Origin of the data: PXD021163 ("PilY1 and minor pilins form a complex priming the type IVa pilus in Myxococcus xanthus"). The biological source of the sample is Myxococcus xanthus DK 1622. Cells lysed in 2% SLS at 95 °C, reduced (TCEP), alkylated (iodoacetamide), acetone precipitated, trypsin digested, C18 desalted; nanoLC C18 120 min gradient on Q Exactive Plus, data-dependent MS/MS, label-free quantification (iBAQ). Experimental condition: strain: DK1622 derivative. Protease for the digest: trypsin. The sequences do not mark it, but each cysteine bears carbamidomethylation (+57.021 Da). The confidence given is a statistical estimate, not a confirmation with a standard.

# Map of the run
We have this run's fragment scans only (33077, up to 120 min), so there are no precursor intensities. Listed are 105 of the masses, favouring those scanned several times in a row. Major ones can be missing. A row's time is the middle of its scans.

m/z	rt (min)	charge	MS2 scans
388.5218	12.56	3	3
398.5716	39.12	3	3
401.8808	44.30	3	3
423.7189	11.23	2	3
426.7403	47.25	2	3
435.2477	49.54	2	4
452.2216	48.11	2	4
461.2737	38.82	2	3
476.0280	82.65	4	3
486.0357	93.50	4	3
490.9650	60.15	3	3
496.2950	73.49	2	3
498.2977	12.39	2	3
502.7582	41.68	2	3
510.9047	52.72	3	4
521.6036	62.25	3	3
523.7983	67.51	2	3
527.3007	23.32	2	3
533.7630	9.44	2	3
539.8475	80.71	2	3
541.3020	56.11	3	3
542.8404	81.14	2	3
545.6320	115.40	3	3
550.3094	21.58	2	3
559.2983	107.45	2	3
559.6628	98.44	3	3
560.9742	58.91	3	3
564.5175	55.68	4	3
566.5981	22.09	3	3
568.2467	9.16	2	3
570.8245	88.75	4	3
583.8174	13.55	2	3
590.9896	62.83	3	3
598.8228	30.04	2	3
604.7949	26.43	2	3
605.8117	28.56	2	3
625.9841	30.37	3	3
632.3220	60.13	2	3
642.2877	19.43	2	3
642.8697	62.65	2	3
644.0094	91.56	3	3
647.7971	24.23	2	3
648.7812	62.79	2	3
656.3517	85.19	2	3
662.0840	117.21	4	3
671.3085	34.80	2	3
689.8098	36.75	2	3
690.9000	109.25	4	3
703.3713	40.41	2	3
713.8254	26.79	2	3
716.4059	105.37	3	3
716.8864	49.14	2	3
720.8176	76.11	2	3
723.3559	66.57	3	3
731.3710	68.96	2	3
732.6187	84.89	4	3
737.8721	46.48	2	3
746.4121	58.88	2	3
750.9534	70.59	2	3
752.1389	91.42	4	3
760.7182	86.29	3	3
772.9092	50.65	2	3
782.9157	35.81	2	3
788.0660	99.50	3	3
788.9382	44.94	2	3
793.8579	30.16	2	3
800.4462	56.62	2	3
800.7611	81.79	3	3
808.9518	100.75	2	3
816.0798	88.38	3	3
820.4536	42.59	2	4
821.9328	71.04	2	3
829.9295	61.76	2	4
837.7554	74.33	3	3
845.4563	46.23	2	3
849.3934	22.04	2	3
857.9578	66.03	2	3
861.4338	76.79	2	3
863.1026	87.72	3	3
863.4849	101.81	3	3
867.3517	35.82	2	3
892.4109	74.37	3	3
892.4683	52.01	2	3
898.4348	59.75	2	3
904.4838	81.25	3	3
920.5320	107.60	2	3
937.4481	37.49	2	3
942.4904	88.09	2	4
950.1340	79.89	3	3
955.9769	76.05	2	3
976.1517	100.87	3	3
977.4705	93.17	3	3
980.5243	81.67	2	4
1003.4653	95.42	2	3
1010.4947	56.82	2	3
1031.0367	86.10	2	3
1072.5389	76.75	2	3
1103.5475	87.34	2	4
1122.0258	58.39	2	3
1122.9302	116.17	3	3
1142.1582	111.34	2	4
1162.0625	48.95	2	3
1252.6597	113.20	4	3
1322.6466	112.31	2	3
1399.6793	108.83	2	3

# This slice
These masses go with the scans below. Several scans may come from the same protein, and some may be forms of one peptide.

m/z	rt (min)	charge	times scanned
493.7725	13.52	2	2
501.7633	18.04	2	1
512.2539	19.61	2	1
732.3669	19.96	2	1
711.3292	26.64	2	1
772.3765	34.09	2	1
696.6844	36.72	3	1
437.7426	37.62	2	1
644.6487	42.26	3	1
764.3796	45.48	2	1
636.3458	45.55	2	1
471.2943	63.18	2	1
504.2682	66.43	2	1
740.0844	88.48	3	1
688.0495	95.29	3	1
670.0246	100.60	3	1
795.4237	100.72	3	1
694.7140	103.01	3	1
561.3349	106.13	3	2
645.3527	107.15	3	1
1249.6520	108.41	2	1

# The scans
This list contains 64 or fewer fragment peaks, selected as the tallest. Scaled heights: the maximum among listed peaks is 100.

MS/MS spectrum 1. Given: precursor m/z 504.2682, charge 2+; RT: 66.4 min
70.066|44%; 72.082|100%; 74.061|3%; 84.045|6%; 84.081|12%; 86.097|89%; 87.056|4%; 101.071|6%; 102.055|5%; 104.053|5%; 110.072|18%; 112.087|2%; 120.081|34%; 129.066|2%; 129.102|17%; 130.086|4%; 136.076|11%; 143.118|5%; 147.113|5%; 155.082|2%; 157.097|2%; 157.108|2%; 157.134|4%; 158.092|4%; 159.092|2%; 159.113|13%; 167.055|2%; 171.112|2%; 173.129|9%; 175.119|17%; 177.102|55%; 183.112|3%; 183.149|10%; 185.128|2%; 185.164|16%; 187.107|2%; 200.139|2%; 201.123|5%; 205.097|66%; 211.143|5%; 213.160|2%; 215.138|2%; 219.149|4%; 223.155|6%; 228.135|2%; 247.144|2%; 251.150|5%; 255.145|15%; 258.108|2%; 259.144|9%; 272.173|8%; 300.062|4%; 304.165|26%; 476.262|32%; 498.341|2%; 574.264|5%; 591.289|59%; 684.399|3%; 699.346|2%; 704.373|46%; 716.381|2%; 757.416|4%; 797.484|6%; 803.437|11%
Best match: GFVLDGFPR
Match probability: 0.99
Protein: Adenylate kinase (adk, Q1D754)
Ion assignments: 72.082 is imm V; 86.097 is imm L/I; 205.097 is b2+; 591.289 is y5+; 177.102 is a2+; 704.373 is y6+; 70.066 is imm P; 120.081 is imm F; 476.262 is y4+; 304.165 is b3+; 175.119 is y1+; 185.164 is int. VL-CO; 255.145 is y2-NH3+; 803.437 is y7+; 272.173 is y2+; 574.264 is y5-NH3+; 219.149 is int. FV-CO; 158.092 is y1-NH3+; 112.087 is imm R-NH3; 213.160 is int. VL; 157.108 is y1-H2O+; 247.144 is int. FV

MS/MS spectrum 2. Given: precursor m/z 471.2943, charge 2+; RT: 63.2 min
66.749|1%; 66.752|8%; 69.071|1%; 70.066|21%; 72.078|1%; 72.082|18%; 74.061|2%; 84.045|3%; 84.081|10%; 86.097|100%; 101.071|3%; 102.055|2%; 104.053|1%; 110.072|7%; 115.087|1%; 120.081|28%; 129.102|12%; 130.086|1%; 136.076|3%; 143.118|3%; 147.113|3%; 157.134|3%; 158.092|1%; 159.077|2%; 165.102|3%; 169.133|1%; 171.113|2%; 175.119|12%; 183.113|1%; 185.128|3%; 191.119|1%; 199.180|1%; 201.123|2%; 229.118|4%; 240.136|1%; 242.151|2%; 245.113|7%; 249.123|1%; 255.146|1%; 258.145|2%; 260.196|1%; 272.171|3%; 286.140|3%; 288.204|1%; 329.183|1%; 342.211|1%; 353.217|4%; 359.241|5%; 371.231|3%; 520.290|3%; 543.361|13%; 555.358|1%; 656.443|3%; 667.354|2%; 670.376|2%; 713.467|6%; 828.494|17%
Best match: LDGLAIALR
Match probability: 0.99
Protein: DNA ligase (ligA, Q1D0P7)
Ion assignments: 86.097 is imm L/I; 828.494 is y8+; 543.361 is y5+; 175.119 is y1+; 713.467 is y7+; 359.241 is y3+; 229.118 is b2+; 656.443 is y6+; 286.140 is b3+; 185.128 is int. LA; 143.118 is int. GL-CO; 157.134 is int. LA-CO; 201.123 is a2+; 171.113 is int. GL; 242.151 is int. GLA; 258.145 is a3+; 288.204 is y2+; 342.211 is y3-NH3+; 158.092 is y1-NH3+

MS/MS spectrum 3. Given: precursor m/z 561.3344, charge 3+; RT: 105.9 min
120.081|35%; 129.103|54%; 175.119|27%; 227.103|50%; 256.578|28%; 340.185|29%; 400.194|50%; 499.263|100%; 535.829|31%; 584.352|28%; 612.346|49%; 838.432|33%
Best match: RAGDVIPEIVSVVLSK
Match probability: 0.90
Protein: DNA ligase (ligA, Q1D0P7)
Ion assignments: 499.263 is b5+; 129.103 is y1-H2O+; 400.194 is b4+; 227.103 is int. PE; 612.346 is b6+; 535.829 is y10++; 340.185 is int. IPE; 584.352 is a6+

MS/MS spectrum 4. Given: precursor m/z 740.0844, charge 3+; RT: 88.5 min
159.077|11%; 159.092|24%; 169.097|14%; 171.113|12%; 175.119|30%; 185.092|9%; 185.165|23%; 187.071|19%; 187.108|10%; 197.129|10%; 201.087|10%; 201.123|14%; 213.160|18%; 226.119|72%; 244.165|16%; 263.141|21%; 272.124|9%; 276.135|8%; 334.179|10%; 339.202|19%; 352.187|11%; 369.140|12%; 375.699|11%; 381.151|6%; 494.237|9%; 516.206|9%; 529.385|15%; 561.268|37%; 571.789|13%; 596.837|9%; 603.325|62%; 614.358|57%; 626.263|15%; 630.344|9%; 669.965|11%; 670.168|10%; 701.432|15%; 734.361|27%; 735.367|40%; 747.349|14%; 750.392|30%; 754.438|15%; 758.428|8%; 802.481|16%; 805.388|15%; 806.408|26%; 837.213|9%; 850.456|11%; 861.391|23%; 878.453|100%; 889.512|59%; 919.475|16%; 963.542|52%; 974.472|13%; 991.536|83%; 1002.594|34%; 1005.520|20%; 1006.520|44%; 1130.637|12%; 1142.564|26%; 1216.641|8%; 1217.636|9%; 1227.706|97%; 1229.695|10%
Best match: RLFADFQIPQISTGDILRK
Match probability: 0.99
Protein: Adenylate kinase (adk, Q1D754)
Ion assignments: 878.453 is b7+; 1227.706 is y11+; 991.536 is b8+; 226.119 is int. PQ; 603.325 is b5+; 889.512 is y8+; 614.358 is y11++; 963.542 is a8+; 1002.594 is y9+; 750.392 is b6+; 187.071 is int. AD; 339.202 is int. QIP; 802.481 is y7+; 701.432 is y6+; 529.385 is y4+; 201.123 is int. IS; 850.456 is a7+; 375.699 is b6++; 159.077 is int. TG; 1217.636 is b10+ M+1; 1216.641 is b10+; 276.135 is int. FQ

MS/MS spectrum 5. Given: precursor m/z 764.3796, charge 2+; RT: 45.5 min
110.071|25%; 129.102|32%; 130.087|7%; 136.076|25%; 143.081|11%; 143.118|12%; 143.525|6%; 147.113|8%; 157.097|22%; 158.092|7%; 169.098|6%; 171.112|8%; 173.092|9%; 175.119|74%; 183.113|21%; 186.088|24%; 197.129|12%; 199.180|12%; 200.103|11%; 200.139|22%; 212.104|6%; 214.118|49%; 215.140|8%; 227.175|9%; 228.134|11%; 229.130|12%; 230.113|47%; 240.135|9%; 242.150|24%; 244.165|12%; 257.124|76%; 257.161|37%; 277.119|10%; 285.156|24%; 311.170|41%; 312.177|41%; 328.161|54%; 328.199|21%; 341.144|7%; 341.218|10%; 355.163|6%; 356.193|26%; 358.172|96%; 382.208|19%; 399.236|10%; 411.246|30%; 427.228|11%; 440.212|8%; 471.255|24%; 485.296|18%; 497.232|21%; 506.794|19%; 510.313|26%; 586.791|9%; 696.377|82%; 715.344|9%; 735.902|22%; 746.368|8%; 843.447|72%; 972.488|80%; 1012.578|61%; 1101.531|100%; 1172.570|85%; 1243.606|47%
Best match: VGGAAAEEFGEVVHR
Match probability: 0.99
Protein: DNA ligase (ligA, Q1D0P7)
Ion assignments: 1101.531 is y9+; 1172.570 is y10+; 696.377 is y6+; 972.488 is y8+; 257.124 is int. GGAA; 175.119 is y1+; 843.447 is y7+; 214.118 is b3+; 1243.606 is y11+; 312.177 is y2+; 257.161 is a4+; 129.102 is a2+; 411.246 is y3+; 510.313 is y4+; 356.193 is b5+; 110.071 is imm H; 186.088 is int. GGA; 285.156 is b4+; 157.097 is b2+; 328.199 is a5+; 427.228 is b6+; 200.103 is int. GAA; 143.081 is int. AA; 277.119 is int. EF; 399.236 is a6+; 586.791 is y10++; 158.092 is y1-NH3+

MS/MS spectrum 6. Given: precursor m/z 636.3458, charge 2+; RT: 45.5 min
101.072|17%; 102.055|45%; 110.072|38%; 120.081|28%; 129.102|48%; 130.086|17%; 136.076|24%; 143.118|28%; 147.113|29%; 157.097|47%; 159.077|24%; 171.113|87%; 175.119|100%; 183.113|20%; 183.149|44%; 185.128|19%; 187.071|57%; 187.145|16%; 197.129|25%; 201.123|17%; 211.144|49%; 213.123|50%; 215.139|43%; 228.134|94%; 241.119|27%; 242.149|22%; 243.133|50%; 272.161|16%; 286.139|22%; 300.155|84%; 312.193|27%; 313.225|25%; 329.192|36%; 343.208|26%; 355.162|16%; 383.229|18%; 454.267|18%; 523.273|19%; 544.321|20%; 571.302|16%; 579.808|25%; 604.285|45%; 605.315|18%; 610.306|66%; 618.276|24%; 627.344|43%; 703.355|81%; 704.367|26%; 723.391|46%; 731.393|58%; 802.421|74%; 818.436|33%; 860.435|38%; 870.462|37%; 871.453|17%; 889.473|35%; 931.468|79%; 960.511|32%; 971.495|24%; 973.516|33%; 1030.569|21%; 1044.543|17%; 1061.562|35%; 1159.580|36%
Best match: VGALEVVCTPAR
Match probability: 0.99
Protein: Metallo-beta-lactamase domain-containing protein (MXAN_6257, Q1CYY7)
Ion assignments: 175.119 is y1+; 228.134 is b3+; 703.355 is y6+; 931.468 is y8+; 802.421 is y7+; 129.102 is a2+; 157.097 is b2+; 102.055 is imm E; 604.285 is y5+; 343.208 is y3+; 242.149 is int. GAL; 1044.543 is y9+
Probable second peptide in the scan: IGELEGEVEAVK (2+), giving 147.113 is y1+; 171.113 is b2+; 300.155 is b3+; 731.393 is y7+; 860.435 is y8+; 973.516 is y9+; 1159.580 is y11+

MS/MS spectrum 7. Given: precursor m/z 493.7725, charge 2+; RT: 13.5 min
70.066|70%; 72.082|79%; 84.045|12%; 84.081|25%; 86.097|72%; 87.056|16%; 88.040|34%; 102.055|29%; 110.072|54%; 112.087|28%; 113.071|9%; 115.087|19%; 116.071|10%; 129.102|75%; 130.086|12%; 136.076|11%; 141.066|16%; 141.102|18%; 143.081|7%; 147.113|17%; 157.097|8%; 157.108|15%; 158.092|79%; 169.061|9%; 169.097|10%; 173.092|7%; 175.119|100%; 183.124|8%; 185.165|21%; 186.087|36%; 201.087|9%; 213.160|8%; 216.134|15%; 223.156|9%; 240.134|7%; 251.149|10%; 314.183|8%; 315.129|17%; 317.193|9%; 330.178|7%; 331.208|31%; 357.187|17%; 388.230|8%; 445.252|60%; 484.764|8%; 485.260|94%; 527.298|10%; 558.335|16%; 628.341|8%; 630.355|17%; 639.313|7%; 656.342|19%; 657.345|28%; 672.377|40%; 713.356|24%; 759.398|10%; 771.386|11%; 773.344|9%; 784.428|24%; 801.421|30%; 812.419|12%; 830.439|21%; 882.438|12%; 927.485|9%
Best match: RAEGLEGVR
Match probability: 0.99
Protein: DNA ligase (ligA, Q1D0P7)
Ion assignments: 175.119 is y1+; 485.260 is parent-NH3++; 158.092 is y1-NH3+; 72.082 is imm V; 86.097 is imm L/I; 331.208 is y3+; 102.055 is imm E; 112.087 is imm R-NH3; 784.428 is a8+; 713.356 is b7+; 830.439 is y8+; 656.342 is b6+; 357.187 is b3+; 630.355 is y6+; 157.108 is y1-H2O+; 84.045 is imm E-H2O; 812.419 is b8+; 759.398 is y7+; 527.298 is b5+; 628.341 is a6+; 314.183 is y3-NH3+; 484.764 is parent-H2O++; 639.313 is b6-NH3+

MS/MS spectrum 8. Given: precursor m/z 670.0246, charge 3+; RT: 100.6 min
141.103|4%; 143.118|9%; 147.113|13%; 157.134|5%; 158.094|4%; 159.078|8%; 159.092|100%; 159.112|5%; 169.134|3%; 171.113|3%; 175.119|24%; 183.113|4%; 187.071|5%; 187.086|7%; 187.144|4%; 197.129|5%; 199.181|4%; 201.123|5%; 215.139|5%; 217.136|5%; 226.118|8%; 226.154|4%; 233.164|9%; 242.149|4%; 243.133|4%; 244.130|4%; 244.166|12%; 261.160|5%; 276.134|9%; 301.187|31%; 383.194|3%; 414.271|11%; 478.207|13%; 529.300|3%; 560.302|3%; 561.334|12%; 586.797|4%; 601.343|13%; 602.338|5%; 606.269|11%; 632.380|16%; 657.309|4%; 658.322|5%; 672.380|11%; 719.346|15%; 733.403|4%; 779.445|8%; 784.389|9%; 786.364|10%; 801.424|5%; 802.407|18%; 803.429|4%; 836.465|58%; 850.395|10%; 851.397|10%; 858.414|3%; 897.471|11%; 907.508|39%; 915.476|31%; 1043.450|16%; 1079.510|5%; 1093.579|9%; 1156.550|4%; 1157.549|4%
Best match: TGIDKDATLWAGFAFLGPK
Match probability: 0.99
Protein: Metallo-beta-lactamase domain-containing protein (MXAN_6257, Q1CYY7)
Ion assignments: 159.092 is imm W; 836.465 is y8+; 907.508 is y9+; 301.187 is y3+; 915.476 is b9+; 802.407 is b8+; 632.380 is y6+; 147.113 is y1+; 561.334 is y5+; 244.166 is y2+; 897.471 is b9-H2O+; 414.271 is y4+; 1093.579 is y10+; 233.164 is int. FL-CO; 143.118 is int. GI-CO; 784.389 is b8-H2O+; 276.134 is int. AGF; 159.078 is b2+; 779.445 is y7+; 261.160 is int. FL; 187.071 is int. DA; 215.139 is int. TL; 197.129 is int. TL-H2O; 226.154 is y2-H2O+; 586.797 is b11++; 187.144 is int. TL-CO; 244.130 is int. DK; 171.113 is int. GI
Probable second peptide in the scan: HLGWYEAADLMIQGMDR (3+), giving 175.119 is y1+; 478.207 is y4+; 606.269 is y5+; 719.346 is y6+; 850.395 is y7+; 1156.550 is b10+

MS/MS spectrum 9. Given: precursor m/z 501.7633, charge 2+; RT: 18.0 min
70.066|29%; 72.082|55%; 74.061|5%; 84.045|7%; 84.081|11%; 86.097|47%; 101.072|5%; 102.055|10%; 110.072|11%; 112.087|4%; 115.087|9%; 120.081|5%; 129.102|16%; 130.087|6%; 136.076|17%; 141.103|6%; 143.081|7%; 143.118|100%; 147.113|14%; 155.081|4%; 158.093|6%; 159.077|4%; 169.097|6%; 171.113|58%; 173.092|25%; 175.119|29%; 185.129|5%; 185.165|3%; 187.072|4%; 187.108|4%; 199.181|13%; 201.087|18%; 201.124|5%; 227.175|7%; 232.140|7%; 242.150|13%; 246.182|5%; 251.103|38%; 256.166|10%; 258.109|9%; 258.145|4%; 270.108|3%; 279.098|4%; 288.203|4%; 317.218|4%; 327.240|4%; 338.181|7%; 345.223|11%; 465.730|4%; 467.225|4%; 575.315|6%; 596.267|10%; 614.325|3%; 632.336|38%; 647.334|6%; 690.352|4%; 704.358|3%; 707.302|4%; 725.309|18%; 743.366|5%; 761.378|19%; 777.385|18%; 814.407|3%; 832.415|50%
Best match: AVAEGTELGR
Match probability: 0.99
Protein: Adenylate kinase (adk, Q1D754)
Ion assignments: 143.118 is a2+; 171.113 is b2+; 72.082 is imm V; 832.415 is y8+; 86.097 is imm L/I; 632.336 is y6+; 175.119 is y1+; 173.092 is int. AE-CO; 761.378 is y7+; 201.087 is int. AE; 242.150 is b3+; 345.223 is y3+; 102.055 is imm E; 258.109 is int. AEG; 232.140 is y2+; 84.045 is imm E-H2O; 158.093 is y1-NH3+; 575.315 is y5+; 743.366 is y7-H2O+; 74.061 is imm T; 112.087 is imm R-NH3; 159.077 is int. GT; 187.072 is int. EG; 614.325 is y6-H2O+; 814.407 is y8-H2O+

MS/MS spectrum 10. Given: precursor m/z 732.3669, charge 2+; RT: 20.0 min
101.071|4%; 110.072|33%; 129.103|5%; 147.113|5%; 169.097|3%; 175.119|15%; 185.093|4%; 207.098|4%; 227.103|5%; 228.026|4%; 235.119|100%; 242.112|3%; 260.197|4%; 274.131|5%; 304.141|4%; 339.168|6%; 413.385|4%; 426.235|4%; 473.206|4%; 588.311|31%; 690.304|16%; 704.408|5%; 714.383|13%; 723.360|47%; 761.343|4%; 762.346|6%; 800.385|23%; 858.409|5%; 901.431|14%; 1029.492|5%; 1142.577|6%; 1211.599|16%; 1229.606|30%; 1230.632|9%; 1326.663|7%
Best match: HPSLQTPDSPTQR
Match probability: 0.99
Protein: DNA ligase (ligA, Q1D0P7)
Ion assignments: 235.119 is b2+; 723.360 is parent-H2O++; 110.072 is imm H; 588.311 is y5+; 1229.606 is y11+; 800.385 is y7+; 1211.599 is y11-H2O+; 175.119 is y1+; 901.431 is y8+; 1326.663 is y12+; 1142.577 is y10+; 858.409 is b8-H2O+; 1029.492 is y9+; 185.093 is int. PS; 101.071 is imm Q; 426.235 is int. PSLQ; 304.141 is b3-H2O+

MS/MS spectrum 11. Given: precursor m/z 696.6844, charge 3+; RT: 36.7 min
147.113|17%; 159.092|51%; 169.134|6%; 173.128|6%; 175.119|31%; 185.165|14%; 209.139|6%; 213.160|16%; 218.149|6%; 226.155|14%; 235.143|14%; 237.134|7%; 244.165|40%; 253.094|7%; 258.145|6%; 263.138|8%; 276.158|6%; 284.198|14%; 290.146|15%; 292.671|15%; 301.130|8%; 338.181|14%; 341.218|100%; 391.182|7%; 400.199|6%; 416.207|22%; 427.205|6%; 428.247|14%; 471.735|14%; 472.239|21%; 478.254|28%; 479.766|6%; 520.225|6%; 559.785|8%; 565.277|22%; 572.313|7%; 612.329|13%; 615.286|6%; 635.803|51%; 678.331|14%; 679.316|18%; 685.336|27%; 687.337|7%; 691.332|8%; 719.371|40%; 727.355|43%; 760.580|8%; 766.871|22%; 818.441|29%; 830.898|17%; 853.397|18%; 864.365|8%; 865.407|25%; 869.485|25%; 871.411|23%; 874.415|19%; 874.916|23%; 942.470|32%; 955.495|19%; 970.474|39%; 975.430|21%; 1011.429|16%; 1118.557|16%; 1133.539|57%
Best match: RVCPVDGSVYHVYQSPPK
Match probability: 0.99
Protein: Adenylate kinase (adk, Q1D754)
Ion assignments: 341.218 is y3+; 1133.539 is b10+; 635.803 is b11++; 727.355 is b6+; 719.371 is y6+; 244.165 is y2+; 970.474 is b9+; 818.441 is y7+; 478.254 is y8++; 685.336 is b12++; 865.407 is b15-H2O++; 874.916 is b15++ M+1; 871.411 is b8+; 416.207 is b3+; 766.871 is b13++; 955.495 is y8+; 874.415 is b15++; 853.397 is b8-H2O+; 830.898 is b14++; 147.113 is y1+; 1118.557 is y9+; 428.247 is y4+; 226.155 is y2-H2O+; 235.143 is int. VY-CO; 612.329 is b5+; 301.130 is int. YH; 559.785 is y9++; 263.138 is int. VY; 237.134 is int. HV; 209.139 is int. HV-CO; 427.205 is b8-H2O++; 400.199 is int. VYH

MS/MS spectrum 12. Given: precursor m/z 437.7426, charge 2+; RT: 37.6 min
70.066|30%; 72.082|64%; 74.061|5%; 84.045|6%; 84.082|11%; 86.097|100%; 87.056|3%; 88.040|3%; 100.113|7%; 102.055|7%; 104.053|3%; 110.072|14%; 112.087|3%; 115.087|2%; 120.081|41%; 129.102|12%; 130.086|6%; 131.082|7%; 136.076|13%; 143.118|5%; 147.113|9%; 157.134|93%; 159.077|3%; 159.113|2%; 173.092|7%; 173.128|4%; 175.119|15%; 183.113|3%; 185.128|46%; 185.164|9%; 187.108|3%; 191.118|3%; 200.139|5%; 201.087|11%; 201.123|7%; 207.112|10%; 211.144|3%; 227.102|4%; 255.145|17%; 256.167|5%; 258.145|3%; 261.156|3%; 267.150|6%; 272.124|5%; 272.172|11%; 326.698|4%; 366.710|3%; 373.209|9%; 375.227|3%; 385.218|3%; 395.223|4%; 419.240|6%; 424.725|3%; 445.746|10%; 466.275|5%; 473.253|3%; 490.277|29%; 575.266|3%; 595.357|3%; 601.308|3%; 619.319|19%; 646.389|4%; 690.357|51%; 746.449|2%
Best match: ALAEAFPR
Match probability: 0.99
Protein: DNA ligase (ligA, Q1D0P7)
Ion assignments: 86.097 is imm L/I; 157.134 is a2+; 690.357 is y6+; 185.128 is b2+; 120.081 is imm F; 70.066 is imm P; 490.277 is y4+; 619.319 is y5+; 255.145 is y2-NH3+; 175.119 is y1+; 201.087 is int. AE; 272.172 is y2+; 173.092 is int. AE-CO; 102.055 is imm E; 419.240 is y3+; 84.045 is imm E-H2O; 272.124 is int. AEA; 256.167 is b3+; 473.253 is y4-NH3+; 112.087 is imm R-NH3; 601.308 is y5-H2O+

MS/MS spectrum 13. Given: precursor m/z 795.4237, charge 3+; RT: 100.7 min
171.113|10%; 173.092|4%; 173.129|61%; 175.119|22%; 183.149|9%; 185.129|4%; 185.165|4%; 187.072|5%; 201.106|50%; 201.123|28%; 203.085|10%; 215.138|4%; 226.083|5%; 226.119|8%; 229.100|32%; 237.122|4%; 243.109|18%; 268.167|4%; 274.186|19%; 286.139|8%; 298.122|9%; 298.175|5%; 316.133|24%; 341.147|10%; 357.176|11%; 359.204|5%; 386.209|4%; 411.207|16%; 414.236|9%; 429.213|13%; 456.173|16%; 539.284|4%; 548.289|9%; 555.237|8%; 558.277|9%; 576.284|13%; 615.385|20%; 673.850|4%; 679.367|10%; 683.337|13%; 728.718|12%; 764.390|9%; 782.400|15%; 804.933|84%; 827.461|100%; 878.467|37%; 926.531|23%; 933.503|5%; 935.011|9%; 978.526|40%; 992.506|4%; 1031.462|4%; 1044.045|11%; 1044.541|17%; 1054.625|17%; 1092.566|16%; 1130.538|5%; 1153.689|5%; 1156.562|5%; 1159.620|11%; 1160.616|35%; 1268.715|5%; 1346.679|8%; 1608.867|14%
Best match: SLPMSLFPQDDVKVPDVLEVR
Match probability: 0.99
Protein: DNA ligase (ligA, Q1D0P7)
Ion assignments: 827.461 is y7+; 804.933 is y14++; 173.129 is a2+; 201.106 is int. PM-CO; 978.526 is y17++; 878.467 is y15++; 229.100 is int. PM; 201.123 is b2+; 316.133 is int. PMS; 926.531 is y8+; 175.119 is y1+; 615.385 is y5+; 274.186 is y2+; 1054.625 is y9+; 1044.541 is y18++ M+1; 456.173 is int. PQDD; 411.207 is b4-H2O+; 1092.566 is y19++; 1608.867 is y14+; 576.284 is int. PMSLF; 429.213 is b4+; 683.337 is int. PQDDVK; 728.718 is y19+++; 1044.045 is y18++; 341.147 is int. PQD; 935.011 is y16++; 414.236 is y7++; 298.122 is int. PMS-H2O; 226.119 is int. PQ; 555.237 is int. PQDDV; 298.175 is b3+; 1153.689 is y10+; 1268.715 is y11+

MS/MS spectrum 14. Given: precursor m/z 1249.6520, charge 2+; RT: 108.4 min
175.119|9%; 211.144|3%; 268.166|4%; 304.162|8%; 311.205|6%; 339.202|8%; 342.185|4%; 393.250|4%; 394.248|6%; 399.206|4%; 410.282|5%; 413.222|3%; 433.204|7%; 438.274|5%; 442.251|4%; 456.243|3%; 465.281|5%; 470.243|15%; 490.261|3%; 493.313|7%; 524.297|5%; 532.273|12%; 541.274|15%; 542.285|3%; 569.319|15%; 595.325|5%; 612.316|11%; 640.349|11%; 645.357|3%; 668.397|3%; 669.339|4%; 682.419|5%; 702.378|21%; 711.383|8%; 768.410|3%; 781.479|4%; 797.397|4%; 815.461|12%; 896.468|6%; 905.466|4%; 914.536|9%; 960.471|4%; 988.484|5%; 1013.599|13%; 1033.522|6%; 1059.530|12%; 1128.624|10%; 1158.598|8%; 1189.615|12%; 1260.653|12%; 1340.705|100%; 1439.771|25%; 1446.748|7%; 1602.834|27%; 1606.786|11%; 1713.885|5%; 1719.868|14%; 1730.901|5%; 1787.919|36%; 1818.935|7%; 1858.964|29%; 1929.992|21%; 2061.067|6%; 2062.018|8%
Best match: VAGPLMAAGQYVPDDVVIGIVEER
Match probability: 0.99
Protein: Adenylate kinase (adk, Q1D754)
Ion assignments: 1340.705 is y12+; 1787.919 is y16+; 1858.964 is y17+; 1602.834 is y14+; 1439.771 is y13+; 1929.992 is y18+; 702.378 is y6+; 1013.599 is y9+; 1059.530 is b11+; 532.273 is y4+; 815.461 is y7+; 640.349 is b7+; 1128.624 is y10+; 175.119 is y1+; 914.536 is y8+; 339.202 is int. AGPL; 711.383 is b8+; 1158.598 is b12+; 304.162 is y2+; 433.204 is y3+; 896.468 is b10+; 1730.901 is y15+; 1713.885 is y15-NH3+; 438.274 is b5+; 342.185 is int. PLM; 268.166 is int. GPL; 399.206 is int. GPLM; 768.410 is b9+; 413.222 is int. PLMA; 645.357 is y5+; 211.144 is int. PL

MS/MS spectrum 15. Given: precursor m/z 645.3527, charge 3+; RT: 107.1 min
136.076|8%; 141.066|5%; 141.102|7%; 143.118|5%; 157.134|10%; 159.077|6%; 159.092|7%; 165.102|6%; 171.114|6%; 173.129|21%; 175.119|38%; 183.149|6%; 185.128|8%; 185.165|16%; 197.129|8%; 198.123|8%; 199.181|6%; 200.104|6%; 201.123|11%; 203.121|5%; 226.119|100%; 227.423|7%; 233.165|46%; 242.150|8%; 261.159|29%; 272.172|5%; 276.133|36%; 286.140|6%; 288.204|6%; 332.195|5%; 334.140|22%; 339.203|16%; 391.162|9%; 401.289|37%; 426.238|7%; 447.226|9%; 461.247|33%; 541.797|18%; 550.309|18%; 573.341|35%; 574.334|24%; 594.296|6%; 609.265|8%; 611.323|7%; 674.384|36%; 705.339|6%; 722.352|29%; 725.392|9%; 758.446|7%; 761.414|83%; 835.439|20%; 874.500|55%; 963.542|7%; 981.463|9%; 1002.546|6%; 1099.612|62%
Best match: LFADFQIPQISTGDILR
Match probability: 0.99
Protein: Adenylate kinase (adk, Q1D754)
Ion assignments: 226.119 is int. PQ; 761.414 is y7+; 1099.612 is y10+; 874.500 is y8+; 233.165 is a2+; 175.119 is y1+; 401.289 is y3+; 674.384 is y6+; 276.133 is int. FQ; 573.341 is y5+; 261.159 is b2+; 722.352 is b6+; 334.140 is int. FAD; 173.129 is int. IS-CO; 835.439 is b7+; 541.797 is y10-NH3++; 550.309 is y10++; 339.203 is int. QIP; 201.123 is int. IS; 447.226 is b4+; 391.162 is int. DFQ; 198.123 is int. PQ-CO; 242.150 is int. QI; 426.238 is int. PQIS; 1002.546 is y9+; 288.204 is y2+; 159.077 is int. TG; 286.140 is int. GDI; 594.296 is b5+; 332.195 is b3+; 141.066 is int. TG-H2O

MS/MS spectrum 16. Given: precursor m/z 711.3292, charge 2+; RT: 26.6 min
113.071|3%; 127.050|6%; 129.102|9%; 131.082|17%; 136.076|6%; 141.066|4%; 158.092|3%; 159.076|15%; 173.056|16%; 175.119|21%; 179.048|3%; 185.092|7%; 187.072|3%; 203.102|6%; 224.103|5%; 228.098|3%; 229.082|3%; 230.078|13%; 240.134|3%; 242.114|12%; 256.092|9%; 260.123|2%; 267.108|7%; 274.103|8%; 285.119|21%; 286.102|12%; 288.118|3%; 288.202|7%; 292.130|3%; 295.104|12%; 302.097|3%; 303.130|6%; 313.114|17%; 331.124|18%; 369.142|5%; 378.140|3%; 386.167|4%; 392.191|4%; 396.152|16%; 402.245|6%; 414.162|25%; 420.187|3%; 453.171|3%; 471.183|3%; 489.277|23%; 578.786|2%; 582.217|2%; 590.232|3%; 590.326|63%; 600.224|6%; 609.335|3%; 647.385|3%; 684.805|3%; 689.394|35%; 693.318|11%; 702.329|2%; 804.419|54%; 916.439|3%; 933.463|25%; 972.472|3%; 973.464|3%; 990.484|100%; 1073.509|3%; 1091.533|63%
Best match: GDGTTGEDVTSNLR
Match probability: 0.99
Protein: DNA ligase (ligA, Q1D0P7)
Ion assignments: 990.484 is y9+; 1091.533 is y10+; 590.326 is y5+; 804.419 is y7+; 689.394 is y6+; 933.463 is y8+; 414.162 is b5-H2O+; 489.277 is y4+; 175.119 is y1+; 331.124 is b4+; 313.114 is b4-H2O+; 131.082 is int. GT-CO; 173.056 is b2+; 159.076 is int. GT; 230.078 is b3+; 242.114 is int. GTT-H2O; 256.092 is int. DGT-H2O; 274.103 is int. DGT; 288.202 is y2+; 185.092 is int. TT-H2O; 402.245 is y3+; 303.130 is a4+; 600.224 is b7-H2O+; 203.102 is int. TT; 141.066 is int. GT-H2O; 471.183 is b6-H2O+; 973.464 is y9-NH3+; 972.472 is y9-H2O+; 158.092 is y1-NH3+; 187.072 is int. GE; 916.439 is y8-NH3+; 302.097 is int. GED; 288.118 is int. TGE; 702.329 is parent-H2O++; 260.123 is int. GTT

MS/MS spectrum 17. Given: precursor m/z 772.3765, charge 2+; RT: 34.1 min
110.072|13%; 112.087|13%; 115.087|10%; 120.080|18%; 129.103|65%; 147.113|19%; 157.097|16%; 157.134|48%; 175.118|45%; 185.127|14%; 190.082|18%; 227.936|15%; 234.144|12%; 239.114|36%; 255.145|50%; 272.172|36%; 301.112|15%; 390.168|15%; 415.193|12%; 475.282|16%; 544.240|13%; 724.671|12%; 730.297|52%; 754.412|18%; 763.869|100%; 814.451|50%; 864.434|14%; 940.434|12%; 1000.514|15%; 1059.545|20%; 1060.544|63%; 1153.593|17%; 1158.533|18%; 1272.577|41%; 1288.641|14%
Best match: REEEGEPLFANPR
Match probability: 0.99
Protein: DNA ligase (ligA, Q1D0P7)
Ion assignments: 763.869 is parent-NH3++; 730.297 is b6+; 255.145 is y2-NH3+; 814.451 is y7+; 175.118 is y1+; 1272.577 is b11+; 272.172 is y2+; 1158.533 is b10+; 120.080 is imm F; 1000.514 is y9+; 112.087 is imm R-NH3; 544.240 is b4+; 940.434 is b8+; 415.193 is b3+

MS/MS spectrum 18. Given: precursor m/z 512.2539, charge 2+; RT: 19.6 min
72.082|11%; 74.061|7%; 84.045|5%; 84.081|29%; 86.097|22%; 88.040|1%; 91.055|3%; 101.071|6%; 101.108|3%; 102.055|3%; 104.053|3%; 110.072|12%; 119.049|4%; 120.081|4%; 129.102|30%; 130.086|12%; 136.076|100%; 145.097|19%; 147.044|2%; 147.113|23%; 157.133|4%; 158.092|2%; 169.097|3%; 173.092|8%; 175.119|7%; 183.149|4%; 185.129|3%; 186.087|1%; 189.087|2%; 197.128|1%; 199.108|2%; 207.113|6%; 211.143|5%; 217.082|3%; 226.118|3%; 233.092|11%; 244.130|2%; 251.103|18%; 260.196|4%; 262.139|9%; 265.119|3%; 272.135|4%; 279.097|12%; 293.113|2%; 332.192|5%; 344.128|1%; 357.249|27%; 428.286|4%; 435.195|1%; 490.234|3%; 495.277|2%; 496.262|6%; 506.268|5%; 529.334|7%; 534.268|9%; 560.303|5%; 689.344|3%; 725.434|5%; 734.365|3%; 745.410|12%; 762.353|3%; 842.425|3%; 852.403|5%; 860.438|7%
Best match: YDSETAPLK
Match probability: 0.99
Protein: Adenylate kinase (adk, Q1D754)
Ion assignments: 136.076 is imm Y; 129.102 is y1-H2O+; 84.081 is imm K-NH3; 357.249 is y3+; 147.113 is y1+; 86.097 is imm L/I; 145.097 is int. TA-CO; 251.103 is a2+; 745.410 is y7+; 279.097 is b2+; 130.086 is y1-NH3+; 173.092 is int. TA; 74.061 is imm T; 529.334 is y5+; 860.438 is y8+; 84.045 is imm E-H2O; 211.143 is int. PL; 183.149 is int. PL-CO; 260.196 is y2+; 428.286 is y4+; 217.082 is int. SE; 101.108 is imm K; 102.055 is imm E; 169.097 is int. AP; 842.425 is y8-H2O+; 189.087 is int. SE-CO; 88.040 is imm D

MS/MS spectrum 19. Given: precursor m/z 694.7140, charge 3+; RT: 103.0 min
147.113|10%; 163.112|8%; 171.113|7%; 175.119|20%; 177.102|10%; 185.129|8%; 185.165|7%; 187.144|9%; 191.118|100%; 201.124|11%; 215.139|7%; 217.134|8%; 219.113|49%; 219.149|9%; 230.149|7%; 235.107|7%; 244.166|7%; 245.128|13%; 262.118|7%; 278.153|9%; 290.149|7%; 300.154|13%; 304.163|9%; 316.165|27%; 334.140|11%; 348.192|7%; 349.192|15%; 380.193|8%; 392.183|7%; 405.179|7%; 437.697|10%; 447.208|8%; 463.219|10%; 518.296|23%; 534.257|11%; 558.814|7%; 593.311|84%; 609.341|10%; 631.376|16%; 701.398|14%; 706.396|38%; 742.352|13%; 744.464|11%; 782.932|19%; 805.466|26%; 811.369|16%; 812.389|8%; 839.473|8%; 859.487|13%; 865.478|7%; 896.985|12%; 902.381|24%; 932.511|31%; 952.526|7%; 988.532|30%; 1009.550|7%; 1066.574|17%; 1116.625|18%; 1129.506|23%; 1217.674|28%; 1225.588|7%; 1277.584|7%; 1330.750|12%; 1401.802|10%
Best match: AFADLYALTKEDLLTLER
Match probability: 0.90
Protein: DNA ligase (ligA, Q1D0P7)
Ion assignments: 191.118 is a2+; 219.113 is b2+; 932.511 is y16++; 988.532 is y8+; 1217.674 is y10+; 518.296 is y4+; 175.119 is y1+; 782.932 is b14++; 1116.625 is y9+; 631.376 is y5+; 701.398 is y12++; 859.487 is y7+; 300.154 is int. ADL; 1330.750 is y11+; 896.985 is y15++; 334.140 is int. FAD; 744.464 is y6+; 609.341 is y10++; 1401.802 is y12+; 463.219 is int. ADLY; 304.163 is y2+; 187.144 is int. LT-CO; 839.473 is y14++; 185.129 is int. AL; 230.149 is int. TK; 215.139 is int. LT; 348.192 is int. LYA; 235.107 is int. YA; 392.183 is int. DLY; 558.814 is y9++; 290.149 is b3+; 405.179 is b4+
Probable second peptide in the scan: IGFHTDACLGGFVLPFAMK (3+), giving 147.113 is y1+; 171.113 is b2+; 278.153 is y2+; 349.192 is y3+; 593.311 is y5+; 706.396 is y6+; 742.352 is b7+; 805.466 is y7+; 902.381 is b8+; 952.526 is y8+; 1009.550 is y9+; 1066.574 is y10+; 1129.506 is b11+

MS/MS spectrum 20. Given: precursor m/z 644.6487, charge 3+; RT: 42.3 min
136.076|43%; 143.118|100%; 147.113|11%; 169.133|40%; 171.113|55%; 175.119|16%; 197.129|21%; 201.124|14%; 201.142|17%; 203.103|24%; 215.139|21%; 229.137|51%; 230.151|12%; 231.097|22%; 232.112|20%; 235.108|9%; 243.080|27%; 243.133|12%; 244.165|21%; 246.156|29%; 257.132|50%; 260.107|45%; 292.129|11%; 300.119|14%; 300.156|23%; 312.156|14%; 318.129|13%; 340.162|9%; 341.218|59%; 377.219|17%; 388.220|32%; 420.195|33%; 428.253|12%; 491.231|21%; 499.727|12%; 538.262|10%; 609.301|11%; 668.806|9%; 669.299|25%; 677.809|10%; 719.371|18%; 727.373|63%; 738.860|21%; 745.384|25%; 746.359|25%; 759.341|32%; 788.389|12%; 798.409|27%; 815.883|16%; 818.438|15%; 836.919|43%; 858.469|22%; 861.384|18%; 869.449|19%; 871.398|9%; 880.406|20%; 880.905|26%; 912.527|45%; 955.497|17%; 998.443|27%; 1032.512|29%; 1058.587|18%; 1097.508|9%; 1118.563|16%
Compared with scan 11, this peptide measures about 156.11 Da lighter. Recurring here: scan 11's y1+, y2+, y3+, y4+, y6+, y7+, y8+ and y9+. Moved by the same mass: scan 11's b3+ to 260.107 (b2+ here).
Best match: VCPVDGSVYHVYQSPPK
Match probability: 0.99
Protein: Adenylate kinase (adk, Q1D754)
Ion assignments: 341.218 is y3+; 171.113 is y3++; 260.107 is b2+; 836.919 is y15++; 136.076 is imm Y; 738.860 is y13++; 244.165 is y2+; 232.112 is a2+; 719.371 is y6+; 955.497 is y8+; 1118.563 is y9+; 818.438 is y7+; 312.156 is int. PVD; 428.253 is y4+; 788.389 is y14++; 147.113 is y1+
Probable second peptide in the scan: TESLLEQAAAQK (2+), giving 231.097 is b2+; 318.129 is b3+; 745.384 is y7+; 858.469 is y8+; 1058.587 is y10+

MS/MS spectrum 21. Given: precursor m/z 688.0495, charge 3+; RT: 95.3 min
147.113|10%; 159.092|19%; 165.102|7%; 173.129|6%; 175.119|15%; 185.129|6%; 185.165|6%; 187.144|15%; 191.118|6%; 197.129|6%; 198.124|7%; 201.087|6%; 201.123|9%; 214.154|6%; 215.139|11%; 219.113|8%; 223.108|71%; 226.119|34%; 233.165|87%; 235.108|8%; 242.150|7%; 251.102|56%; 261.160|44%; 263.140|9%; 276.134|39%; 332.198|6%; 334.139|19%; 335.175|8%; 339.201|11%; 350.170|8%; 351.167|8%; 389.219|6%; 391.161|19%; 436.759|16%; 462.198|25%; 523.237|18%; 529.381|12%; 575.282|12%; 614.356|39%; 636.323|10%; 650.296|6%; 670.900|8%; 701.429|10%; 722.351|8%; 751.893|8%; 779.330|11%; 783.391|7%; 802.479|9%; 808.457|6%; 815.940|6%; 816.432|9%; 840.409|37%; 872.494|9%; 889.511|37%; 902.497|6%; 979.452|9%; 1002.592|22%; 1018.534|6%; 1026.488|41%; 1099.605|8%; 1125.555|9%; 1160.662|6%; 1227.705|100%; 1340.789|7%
Relative to scan 15, this peptide measures about 128.09 Da heavier. Shared peaks include scan 15's b2+, b3+ and b6+. Moved by the same mass: scan 15's y3+ to 529.381 (y4+ here), y5+ to 701.429 (y6+ here), y6+ to 802.479 (y7+ here), y7+ to 889.511 (y8+ here), y8+ to 1002.592 (y9+ here).
Best match: LFADFQIPQISTGDILRK
Match probability: 0.99
Protein: Adenylate kinase (adk, Q1D754)
Ion assignments: 1227.705 is y11+; 233.165 is a2+; 261.160 is b2+; 614.356 is y11++; 889.511 is y8+; 462.198 is int. ADFQ; 1002.592 is y9+; 391.161 is int. DFQ; 334.139 is int. FAD; 529.381 is y4+; 339.201 is int. QIP; 147.113 is y1+; 701.429 is y6+; 802.479 is y7+; 670.900 is y12++; 722.351 is b6+; 1340.789 is y12+; 332.198 is b3+; 389.219 is int. FQI; 808.457 is y14++

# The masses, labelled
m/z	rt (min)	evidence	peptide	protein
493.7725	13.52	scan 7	RAEGLEGVR	ligA
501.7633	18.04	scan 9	AVAEGTELGR	adk
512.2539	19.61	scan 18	YDSETAPLK	adk
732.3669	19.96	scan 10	HPSLQTPDSPTQR	ligA
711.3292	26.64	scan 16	GDGTTGEDVTSNLR	ligA
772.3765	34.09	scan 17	REEEGEPLFANPR	ligA
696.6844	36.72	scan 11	RVCPVDGSVYHVYQSPPK	adk
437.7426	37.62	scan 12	ALAEAFPR	ligA
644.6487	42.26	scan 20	VCPVDGSVYHVYQSPPK	adk
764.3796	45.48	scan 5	VGGAAAEEFGEVVHR	ligA
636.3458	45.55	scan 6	VGALEVVCTPAR	Metallo-beta-lactamase domain-containing protein (Q1CYY7)
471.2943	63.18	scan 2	LDGLAIALR	ligA
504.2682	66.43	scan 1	GFVLDGFPR	adk
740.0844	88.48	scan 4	RLFADFQIPQISTGDILRK	adk
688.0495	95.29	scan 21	LFADFQIPQISTGDILRK	adk
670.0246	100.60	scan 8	TGIDKDATLWAGFAFLGPK	Metallo-beta-lactamase domain-containing protein (Q1CYY7)
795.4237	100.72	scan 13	SLPMSLFPQDDVKVPDVLEVR	ligA
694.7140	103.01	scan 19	AFADLYALTKEDLLTLER	ligA
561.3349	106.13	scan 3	RAGDVIPEIVSVVLSK	ligA
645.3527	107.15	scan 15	LFADFQIPQISTGDILR	adk
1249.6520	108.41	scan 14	VAGPLMAAGQYVPDDVVIGIVEER	adk

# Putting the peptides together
- Scans 1, 4, 9, 11, 14, 15, 18, 20 and 21: 9 peptides of Adenylate kinase (adk, Q1D754). These scans cover residues 19-71, 80-88, 128-145 and 175-183 of its 215 residues.
- Scans 2, 3, 5, 7, 10, 12, 13, 16, 17 and 19: 10 peptides of DNA ligase (ligA, Q1D0P7). These scans cover residues 52-79, 118-126, 139-152, 156-176, 193-205, 263-271, 383-398, 473-490 and 530-537 of its 672 residues.
- Scans 6 and 8: 2 peptides of Metallo-beta-lactamase domain-containing protein (MXAN_6257, Q1CYY7). These scans cover residues 217-228 and 234-252 of its 386 residues.